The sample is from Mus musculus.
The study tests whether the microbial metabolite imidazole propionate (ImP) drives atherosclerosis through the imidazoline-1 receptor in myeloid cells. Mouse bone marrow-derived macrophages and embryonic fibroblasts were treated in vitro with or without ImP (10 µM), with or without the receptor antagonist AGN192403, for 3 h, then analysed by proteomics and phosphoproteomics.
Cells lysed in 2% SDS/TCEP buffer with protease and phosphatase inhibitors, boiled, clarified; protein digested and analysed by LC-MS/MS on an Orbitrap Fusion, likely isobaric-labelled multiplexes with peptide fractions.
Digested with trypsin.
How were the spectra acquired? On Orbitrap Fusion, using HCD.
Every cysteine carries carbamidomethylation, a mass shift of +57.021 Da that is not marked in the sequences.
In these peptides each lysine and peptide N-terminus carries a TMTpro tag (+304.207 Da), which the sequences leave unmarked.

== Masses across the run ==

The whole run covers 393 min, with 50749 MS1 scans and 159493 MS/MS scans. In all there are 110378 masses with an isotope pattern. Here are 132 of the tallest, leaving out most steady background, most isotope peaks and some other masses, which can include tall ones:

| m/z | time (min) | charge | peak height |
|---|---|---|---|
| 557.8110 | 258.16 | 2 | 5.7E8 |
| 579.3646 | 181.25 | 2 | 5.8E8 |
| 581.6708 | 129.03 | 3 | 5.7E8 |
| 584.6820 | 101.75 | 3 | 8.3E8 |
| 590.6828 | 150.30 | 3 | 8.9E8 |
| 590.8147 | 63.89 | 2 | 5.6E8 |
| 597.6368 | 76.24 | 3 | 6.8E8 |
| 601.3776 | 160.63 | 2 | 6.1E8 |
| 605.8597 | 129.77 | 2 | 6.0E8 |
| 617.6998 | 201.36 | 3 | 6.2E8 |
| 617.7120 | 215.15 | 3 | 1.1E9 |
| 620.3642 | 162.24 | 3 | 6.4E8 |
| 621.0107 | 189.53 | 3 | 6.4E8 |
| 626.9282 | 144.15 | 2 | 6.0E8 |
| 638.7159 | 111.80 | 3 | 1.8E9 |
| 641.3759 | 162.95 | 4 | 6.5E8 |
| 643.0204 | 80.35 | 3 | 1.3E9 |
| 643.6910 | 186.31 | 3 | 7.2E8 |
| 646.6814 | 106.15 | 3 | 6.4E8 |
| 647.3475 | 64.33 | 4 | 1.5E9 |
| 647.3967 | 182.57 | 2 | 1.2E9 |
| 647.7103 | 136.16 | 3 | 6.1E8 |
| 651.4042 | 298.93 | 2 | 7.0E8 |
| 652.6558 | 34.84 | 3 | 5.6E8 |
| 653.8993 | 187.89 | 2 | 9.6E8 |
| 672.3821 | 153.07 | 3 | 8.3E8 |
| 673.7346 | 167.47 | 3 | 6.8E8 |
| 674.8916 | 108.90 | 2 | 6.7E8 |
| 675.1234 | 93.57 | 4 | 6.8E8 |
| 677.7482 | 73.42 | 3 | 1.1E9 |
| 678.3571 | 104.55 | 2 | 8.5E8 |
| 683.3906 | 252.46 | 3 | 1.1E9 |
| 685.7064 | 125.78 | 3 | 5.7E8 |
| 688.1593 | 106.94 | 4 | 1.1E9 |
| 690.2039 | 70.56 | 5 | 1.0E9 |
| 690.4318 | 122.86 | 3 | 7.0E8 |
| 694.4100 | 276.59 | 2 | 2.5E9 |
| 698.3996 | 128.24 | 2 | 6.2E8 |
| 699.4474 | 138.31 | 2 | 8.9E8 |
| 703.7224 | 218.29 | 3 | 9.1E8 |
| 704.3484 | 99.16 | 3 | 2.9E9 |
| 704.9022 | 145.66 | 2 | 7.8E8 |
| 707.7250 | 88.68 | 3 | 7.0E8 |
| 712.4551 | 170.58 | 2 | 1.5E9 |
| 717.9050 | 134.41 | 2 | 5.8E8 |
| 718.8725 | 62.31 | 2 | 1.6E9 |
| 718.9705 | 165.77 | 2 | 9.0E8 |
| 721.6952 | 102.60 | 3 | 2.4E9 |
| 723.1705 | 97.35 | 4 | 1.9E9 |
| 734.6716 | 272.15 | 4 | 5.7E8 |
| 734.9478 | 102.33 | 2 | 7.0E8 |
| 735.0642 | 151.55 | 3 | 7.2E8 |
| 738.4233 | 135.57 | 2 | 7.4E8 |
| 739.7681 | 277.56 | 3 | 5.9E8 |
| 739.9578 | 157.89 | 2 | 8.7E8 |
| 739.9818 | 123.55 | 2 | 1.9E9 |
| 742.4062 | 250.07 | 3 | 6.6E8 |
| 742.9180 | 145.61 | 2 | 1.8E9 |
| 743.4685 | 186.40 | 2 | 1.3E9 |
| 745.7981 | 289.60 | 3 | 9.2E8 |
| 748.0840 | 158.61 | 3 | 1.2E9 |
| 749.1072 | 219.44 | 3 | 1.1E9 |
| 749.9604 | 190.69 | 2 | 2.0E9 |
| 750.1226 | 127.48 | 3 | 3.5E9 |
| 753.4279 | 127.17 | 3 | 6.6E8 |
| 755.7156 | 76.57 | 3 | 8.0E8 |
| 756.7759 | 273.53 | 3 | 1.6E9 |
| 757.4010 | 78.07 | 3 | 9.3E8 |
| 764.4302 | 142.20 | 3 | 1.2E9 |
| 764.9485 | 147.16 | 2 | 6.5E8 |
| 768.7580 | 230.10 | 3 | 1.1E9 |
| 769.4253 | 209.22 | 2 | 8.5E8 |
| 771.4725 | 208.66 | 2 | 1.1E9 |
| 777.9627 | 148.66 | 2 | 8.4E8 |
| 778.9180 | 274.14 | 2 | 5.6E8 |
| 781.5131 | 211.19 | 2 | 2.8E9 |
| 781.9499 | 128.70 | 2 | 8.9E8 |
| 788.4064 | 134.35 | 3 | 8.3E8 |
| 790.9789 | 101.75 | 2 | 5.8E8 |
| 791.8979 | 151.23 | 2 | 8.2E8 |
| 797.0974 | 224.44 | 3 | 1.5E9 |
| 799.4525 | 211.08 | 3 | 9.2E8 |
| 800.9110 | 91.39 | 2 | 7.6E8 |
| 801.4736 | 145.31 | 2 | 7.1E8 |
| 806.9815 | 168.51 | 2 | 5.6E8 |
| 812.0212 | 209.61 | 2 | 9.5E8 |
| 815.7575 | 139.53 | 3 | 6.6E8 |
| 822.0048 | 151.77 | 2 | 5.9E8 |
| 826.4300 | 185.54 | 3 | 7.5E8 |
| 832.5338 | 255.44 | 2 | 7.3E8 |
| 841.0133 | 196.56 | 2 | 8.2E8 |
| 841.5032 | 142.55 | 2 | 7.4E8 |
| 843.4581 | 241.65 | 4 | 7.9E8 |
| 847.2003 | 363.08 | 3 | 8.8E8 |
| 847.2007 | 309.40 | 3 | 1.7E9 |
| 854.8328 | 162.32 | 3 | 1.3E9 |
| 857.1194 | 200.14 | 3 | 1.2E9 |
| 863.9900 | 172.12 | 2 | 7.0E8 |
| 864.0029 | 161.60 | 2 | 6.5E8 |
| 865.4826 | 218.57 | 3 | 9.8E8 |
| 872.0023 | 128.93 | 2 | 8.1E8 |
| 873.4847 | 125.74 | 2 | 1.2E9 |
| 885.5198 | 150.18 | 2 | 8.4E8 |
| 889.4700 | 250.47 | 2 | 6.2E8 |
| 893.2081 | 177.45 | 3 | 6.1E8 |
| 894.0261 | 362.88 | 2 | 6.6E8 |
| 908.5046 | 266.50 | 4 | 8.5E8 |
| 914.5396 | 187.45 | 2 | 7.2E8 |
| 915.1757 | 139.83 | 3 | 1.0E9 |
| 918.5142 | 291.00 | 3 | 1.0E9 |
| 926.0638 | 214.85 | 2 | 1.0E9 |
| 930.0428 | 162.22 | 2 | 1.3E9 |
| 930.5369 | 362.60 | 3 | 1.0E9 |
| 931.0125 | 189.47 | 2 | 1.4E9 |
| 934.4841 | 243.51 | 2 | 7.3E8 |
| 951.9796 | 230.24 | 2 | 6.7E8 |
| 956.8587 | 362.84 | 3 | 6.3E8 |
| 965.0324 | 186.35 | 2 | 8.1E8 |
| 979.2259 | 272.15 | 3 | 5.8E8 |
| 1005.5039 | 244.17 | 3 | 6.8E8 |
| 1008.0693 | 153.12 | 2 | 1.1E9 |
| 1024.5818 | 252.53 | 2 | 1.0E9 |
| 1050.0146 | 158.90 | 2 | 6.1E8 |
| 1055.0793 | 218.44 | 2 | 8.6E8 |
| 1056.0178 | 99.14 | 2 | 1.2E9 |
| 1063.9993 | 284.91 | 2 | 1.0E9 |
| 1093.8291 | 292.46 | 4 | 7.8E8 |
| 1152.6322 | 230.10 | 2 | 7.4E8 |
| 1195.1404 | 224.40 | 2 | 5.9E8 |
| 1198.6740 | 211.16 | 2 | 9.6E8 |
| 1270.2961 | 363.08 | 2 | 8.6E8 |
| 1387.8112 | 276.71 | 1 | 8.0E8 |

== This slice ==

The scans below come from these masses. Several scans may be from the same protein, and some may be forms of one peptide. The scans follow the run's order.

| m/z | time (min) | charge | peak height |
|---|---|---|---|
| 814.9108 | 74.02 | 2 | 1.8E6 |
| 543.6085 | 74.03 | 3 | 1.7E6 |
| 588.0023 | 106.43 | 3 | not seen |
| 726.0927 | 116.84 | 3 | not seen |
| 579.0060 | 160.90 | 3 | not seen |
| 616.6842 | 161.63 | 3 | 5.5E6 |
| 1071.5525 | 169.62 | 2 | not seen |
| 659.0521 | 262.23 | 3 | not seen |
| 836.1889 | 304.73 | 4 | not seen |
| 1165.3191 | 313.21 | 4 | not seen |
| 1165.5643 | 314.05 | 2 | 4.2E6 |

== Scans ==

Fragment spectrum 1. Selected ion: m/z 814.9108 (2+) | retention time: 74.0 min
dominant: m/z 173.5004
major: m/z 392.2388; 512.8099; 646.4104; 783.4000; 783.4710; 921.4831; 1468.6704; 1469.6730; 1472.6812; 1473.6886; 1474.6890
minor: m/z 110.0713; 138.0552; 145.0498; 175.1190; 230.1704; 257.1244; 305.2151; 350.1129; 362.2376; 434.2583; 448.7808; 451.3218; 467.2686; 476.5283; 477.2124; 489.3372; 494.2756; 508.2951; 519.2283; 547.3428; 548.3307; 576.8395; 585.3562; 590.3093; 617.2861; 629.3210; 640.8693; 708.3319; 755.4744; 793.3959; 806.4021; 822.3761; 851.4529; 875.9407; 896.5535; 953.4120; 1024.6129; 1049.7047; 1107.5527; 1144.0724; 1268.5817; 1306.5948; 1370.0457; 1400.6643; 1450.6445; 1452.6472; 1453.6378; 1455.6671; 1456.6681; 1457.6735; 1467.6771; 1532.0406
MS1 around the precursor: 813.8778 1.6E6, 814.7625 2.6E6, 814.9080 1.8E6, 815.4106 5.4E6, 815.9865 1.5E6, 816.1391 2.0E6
Hits:
1. GCADNMTLTVSR [fairly confident]
Fragment matches:
175.1190,y1
305.2151,tag ion
362.2376,b1
494.2756,a2
708.3319,b4
806.4021,prec-17^2
822.3761,b5
921.4831,y8
953.4120,b6
1107.5527,y10
1268.5817,b9

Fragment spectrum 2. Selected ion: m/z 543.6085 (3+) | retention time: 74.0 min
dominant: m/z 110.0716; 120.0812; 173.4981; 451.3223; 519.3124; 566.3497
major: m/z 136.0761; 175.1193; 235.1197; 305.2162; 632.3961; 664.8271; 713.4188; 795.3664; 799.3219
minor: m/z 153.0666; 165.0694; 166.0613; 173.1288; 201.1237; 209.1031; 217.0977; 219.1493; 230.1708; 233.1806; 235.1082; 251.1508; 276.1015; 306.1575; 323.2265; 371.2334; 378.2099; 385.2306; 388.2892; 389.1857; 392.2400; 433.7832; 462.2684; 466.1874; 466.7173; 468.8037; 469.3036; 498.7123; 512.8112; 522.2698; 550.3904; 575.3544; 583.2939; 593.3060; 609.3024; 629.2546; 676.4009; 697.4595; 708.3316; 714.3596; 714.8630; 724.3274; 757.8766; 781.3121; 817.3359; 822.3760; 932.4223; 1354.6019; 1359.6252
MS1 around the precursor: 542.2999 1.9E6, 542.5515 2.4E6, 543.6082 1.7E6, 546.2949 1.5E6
Same neutral mass as scan 1, in a different charge state and at about the same time. Recurring here: that scan's b4, b5 and y1.
Hits:
1. GCADNMTLTVSR [fairly confident]
Fragment matches:
175.1193,y1
305.2162,tag ion
462.2684,y4
522.2698,b2
575.3544,y5
593.3060,b3
676.4009,y6
708.3316,b4
822.3760,b5

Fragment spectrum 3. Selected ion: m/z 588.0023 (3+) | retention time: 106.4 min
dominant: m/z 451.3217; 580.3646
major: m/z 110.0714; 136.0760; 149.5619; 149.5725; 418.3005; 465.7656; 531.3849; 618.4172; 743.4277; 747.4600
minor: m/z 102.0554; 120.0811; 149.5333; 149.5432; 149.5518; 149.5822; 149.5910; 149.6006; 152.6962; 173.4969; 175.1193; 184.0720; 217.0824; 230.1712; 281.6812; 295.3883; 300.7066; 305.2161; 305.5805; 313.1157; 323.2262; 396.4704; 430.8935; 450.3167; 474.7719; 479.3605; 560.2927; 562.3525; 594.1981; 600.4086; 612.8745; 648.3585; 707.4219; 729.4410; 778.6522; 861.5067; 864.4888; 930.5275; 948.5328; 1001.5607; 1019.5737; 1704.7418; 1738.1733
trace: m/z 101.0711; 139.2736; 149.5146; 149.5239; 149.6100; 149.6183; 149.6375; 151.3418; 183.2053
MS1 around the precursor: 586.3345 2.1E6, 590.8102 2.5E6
Hits:
1. LISENSAYEK [confident]
Fragment matches:
102.0554,imm E
136.0760,imm Y
217.0824,internal SE
281.6812,y2-18^2
305.2161,tag ion
418.3005,b1
451.3217,y1
531.3849,b2
562.3525,y2-18
580.3646,y2
600.4086,b3-18
618.4172,b3
743.4277,y3
747.4600,b4
861.5067,b5
930.5275,b6-18
948.5328,b6
1001.5607,b7-18
1019.5737,b7

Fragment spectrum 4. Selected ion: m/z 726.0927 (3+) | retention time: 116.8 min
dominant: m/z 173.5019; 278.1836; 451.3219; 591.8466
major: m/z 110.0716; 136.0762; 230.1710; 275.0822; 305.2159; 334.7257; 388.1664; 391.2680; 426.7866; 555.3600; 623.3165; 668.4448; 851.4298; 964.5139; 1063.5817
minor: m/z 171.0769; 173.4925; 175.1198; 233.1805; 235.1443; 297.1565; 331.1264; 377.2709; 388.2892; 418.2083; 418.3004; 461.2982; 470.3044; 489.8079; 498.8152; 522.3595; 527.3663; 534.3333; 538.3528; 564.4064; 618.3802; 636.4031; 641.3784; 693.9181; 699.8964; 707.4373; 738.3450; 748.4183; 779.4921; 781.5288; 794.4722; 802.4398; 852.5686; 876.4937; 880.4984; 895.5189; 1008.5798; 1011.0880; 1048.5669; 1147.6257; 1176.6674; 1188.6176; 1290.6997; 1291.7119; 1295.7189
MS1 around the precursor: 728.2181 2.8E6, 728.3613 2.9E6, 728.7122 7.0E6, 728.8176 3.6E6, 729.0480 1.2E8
Hits:
1. LHILASGADVTSANAK [confident]
Fragment matches:
110.0716,imm H
278.1836,b2^2
305.2159,tag ion
331.1264,internal SGAD
334.7257,b3^2
391.2680,b4^2
418.3004,b1
426.7866,b5^2
451.3219,y1
461.2982,b6-18^2
470.3044,b6^2
489.8079,b7-18^2
498.8152,b7^2
522.3595,y2
527.3663,a2
534.3333,b8^2
555.3600,b2
591.8466,b9^2
636.4031,y3
641.3784,b10^2
668.4448,b3
707.4373,y4
781.5288,b4
794.4722,y5
852.5686,b5
895.5189,y6

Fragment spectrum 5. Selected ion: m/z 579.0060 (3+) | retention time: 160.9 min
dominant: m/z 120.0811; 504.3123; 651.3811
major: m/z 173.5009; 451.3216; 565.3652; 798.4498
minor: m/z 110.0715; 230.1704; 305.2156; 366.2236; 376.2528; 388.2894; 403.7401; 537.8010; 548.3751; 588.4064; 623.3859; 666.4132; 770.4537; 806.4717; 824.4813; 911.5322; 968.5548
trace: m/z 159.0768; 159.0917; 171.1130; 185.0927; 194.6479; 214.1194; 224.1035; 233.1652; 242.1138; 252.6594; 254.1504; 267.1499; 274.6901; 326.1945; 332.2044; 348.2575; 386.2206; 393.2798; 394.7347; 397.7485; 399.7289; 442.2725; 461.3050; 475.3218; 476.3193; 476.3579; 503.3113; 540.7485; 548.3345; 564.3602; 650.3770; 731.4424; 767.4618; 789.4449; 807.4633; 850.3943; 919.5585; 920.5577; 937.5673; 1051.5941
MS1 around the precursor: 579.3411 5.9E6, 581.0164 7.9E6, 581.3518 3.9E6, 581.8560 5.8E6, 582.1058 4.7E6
Hits:
1. AQFFLGTTNK [confident]
Fragment matches:
120.0811,imm F
159.0768,internal GT
171.1130,internal LG
305.2156,tag ion
348.2575,a1
376.2528,b1
403.7401,y5-18^2
451.3216,y1
476.3193,a2
504.3123,b2
548.3345,y2-17
565.3652,y2
623.3859,a3
651.3811,b3
666.4132,y3
767.4618,y4
770.4537,a4
798.4498,b4
806.4717,y5-18
807.4633,y5-17
824.4813,y5
911.5322,b5
919.5585,y6-18
920.5577,y6-18+i
937.5673,y6
968.5548,b6
1051.5941,b7-18

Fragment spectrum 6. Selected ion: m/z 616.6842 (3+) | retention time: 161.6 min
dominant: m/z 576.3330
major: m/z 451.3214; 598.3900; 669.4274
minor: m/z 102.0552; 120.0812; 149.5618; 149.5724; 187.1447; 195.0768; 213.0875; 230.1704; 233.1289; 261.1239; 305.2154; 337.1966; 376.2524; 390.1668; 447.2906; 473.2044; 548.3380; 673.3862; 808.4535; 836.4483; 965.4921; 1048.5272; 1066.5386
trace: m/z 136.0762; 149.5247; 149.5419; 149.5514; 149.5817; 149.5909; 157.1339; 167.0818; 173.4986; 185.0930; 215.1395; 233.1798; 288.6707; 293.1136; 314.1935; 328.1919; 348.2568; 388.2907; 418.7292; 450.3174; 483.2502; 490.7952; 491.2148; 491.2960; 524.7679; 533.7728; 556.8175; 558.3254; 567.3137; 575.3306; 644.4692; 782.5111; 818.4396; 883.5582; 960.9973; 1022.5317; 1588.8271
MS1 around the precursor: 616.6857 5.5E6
Hits:
1. AAEPYETIAFK [confident]
Fragment matches:
102.0552,imm E
120.0812,imm F
136.0762,imm Y
187.1447,internal TI-28
215.1395,internal TI
233.1289,internal PY-28
261.1239,internal PY
293.1136,internal YE
305.2154,tag ion
348.2568,a1
376.2524,b1
390.1668,internal EPY
447.2906,b2
451.3214,y1
491.2148,internal PYET
548.3380,a3
558.3254,b3-18
576.3330,b3
598.3900,y2
669.4274,y3
673.3862,b4
782.5111,y4
808.4535,a5
818.4396,b5-18
836.4483,b5
883.5582,y5
965.4921,b6
1048.5272,b7-18
1066.5386,b7

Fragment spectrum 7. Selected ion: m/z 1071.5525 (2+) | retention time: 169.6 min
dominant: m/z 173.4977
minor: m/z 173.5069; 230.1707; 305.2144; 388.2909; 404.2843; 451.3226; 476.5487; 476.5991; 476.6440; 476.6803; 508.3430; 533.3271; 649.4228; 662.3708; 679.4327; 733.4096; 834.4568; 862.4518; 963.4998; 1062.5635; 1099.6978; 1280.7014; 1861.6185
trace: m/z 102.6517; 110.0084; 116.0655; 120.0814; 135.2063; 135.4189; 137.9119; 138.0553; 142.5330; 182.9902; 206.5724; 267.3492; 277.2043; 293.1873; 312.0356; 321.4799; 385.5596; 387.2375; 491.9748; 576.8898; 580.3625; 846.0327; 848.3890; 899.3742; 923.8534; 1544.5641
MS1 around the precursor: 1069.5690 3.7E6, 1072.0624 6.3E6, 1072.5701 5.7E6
Hits:
1. DLTEALDEDADPTK via the M+1 peak [tentative]
Fragment matches:
305.2144,tag ion
451.3226,y1
533.3271,b2
649.4228,y3
834.4568,b5
1062.5635,b7

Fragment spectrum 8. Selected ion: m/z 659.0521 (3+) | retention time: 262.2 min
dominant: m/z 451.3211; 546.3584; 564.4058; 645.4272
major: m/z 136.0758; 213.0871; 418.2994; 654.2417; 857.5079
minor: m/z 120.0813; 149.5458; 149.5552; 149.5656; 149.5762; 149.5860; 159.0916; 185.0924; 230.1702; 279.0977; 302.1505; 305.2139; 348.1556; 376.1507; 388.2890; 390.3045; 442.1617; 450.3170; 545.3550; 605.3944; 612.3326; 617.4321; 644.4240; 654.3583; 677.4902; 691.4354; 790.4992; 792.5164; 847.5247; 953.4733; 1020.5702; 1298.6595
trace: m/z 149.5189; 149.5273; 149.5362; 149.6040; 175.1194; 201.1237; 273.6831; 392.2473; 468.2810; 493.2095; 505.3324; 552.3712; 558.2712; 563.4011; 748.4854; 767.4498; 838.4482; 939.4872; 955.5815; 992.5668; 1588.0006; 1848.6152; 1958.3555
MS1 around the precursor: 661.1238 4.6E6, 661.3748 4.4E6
Hits:
1. IQVPDYYDIIK [confident]
Fragment matches:
136.0758,imm Y
185.0924,internal PD-28
213.0871,internal PD
279.0977,internal DY
305.2139,tag ion
376.1507,internal PDY
390.3045,a1
418.2994,b1
442.1617,internal DYY
451.3211,y1
546.3584,b2
564.4058,y2
617.4321,a3
645.4272,b3
654.2417,internal PDYYD
677.4902,y3
792.5164,y4
857.5079,b5
955.5815,y5
1020.5702,b6
1298.6595,b8

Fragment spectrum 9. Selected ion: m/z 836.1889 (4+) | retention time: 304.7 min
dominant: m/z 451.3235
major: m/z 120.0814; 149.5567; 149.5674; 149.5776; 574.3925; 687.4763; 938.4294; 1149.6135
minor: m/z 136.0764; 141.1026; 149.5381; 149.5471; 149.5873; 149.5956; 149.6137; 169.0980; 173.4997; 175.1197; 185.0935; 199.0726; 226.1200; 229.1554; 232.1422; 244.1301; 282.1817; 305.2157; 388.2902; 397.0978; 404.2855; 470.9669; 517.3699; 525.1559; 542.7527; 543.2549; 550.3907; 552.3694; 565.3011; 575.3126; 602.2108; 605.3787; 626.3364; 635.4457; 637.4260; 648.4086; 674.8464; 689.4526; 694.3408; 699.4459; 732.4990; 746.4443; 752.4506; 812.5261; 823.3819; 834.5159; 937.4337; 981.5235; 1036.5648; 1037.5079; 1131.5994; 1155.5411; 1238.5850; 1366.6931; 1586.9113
Hits: unidentified

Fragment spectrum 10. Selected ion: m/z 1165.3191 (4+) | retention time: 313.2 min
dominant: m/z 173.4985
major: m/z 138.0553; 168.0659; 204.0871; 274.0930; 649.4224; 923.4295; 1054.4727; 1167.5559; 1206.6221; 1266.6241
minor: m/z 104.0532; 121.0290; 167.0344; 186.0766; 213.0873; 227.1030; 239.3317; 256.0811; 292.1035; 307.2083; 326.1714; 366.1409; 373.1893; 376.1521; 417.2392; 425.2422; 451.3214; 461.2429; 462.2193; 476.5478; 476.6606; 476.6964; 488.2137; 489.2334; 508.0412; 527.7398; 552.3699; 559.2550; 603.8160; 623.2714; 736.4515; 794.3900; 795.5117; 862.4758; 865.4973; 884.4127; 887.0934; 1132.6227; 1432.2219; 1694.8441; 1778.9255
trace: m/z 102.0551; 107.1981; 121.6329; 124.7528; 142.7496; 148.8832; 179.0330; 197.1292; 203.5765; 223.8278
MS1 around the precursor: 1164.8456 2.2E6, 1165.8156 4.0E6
Hits:
1. SESGEEMLVPFQDAPVEVEENTELPDYLPEDESPTK [fairly confident]
Fragment matches:
102.0551,imm E
104.0532,imm M
326.1714,internal PVE
373.1893,internal PFQ
376.1521,internal PDY
425.2422,internal PVEV
451.3214,y1
488.2137,internal PFQD
489.2334,internal LPDY
552.3699,y2
559.2550,internal PFQDA
603.8160,y8^2
649.4224,y3
736.4515,y4
794.3900,b5
865.4973,y5
923.4295,b6
1054.4727,b7
1167.5559,b8
1206.6221,y8
1266.6241,b9
1694.8441,y12

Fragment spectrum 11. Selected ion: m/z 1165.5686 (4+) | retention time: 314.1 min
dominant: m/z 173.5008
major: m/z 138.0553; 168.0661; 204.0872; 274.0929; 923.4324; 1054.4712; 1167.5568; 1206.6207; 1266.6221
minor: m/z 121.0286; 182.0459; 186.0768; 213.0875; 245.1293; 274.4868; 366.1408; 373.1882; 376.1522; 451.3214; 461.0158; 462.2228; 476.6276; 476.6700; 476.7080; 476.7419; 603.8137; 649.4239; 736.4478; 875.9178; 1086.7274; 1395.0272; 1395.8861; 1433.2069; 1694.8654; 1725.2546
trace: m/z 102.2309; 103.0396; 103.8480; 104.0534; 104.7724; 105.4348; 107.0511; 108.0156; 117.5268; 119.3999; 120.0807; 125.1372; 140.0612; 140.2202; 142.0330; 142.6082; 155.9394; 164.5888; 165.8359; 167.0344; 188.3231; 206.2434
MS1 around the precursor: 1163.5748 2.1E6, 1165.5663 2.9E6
Hits:
1. SESGEEMLVPFQDAPVEVEENTELPDYLPEDESPTK via the M+1 peak [fairly confident]
Fragment matches:
104.0534,imm M
120.0807,imm F
373.1882,internal PFQ
376.1522,internal PDY
451.3214,y1
603.8137,y8^2
649.4239,y3
736.4478,y4
923.4324,b6
1054.4712,b7
1167.5568,b8
1206.6207,y8
1266.6221,b9

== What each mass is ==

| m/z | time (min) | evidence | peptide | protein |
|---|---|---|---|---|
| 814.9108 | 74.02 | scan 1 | GCADNMTLTVSR | Pdlim1 |
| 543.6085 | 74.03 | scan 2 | GCADNMTLTVSR | Pdlim1 |
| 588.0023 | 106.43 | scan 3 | LISENSAYEK | Chaf1a |
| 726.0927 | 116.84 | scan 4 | LHILASGADVTSANAK | Baz1a |
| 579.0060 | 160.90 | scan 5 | AQFFLGTTNK | Armc1 |
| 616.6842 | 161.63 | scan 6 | AAEPYETIAFK | Sf3a2 |
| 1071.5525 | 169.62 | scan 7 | DLTEALDEDADPTK via the M+1 peak (uncertain) | Baz1a, if the peptide is right |
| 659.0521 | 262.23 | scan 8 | IQVPDYYDIIK | Baz1a |
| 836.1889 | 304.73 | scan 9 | no label | - |
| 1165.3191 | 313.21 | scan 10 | SESGEEMLVPFQDAPVEVEENTELPDYLPEDESPTK | Armc1 |
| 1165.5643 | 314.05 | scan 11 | SESGEEMLVPFQDAPVEVEENTELPDYLPEDESPTK via the M+1 peak | Armc1 |

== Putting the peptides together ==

- Scans 4 and 8: 2 peptides of Bromodomain adjacent to zinc finger domain protein 1A (Baz1a, O88379). These scans cover residues 556-571 and 1460-1470 of its 1555 residues. Scan 7 may belong here too.
- Scans 5, 10 and 11: 2 peptides of Armadillo repeat-containing protein 1 (Armc1, Q9D7A8). These scans cover residues 131-140 and 214-249 of its 282 residues.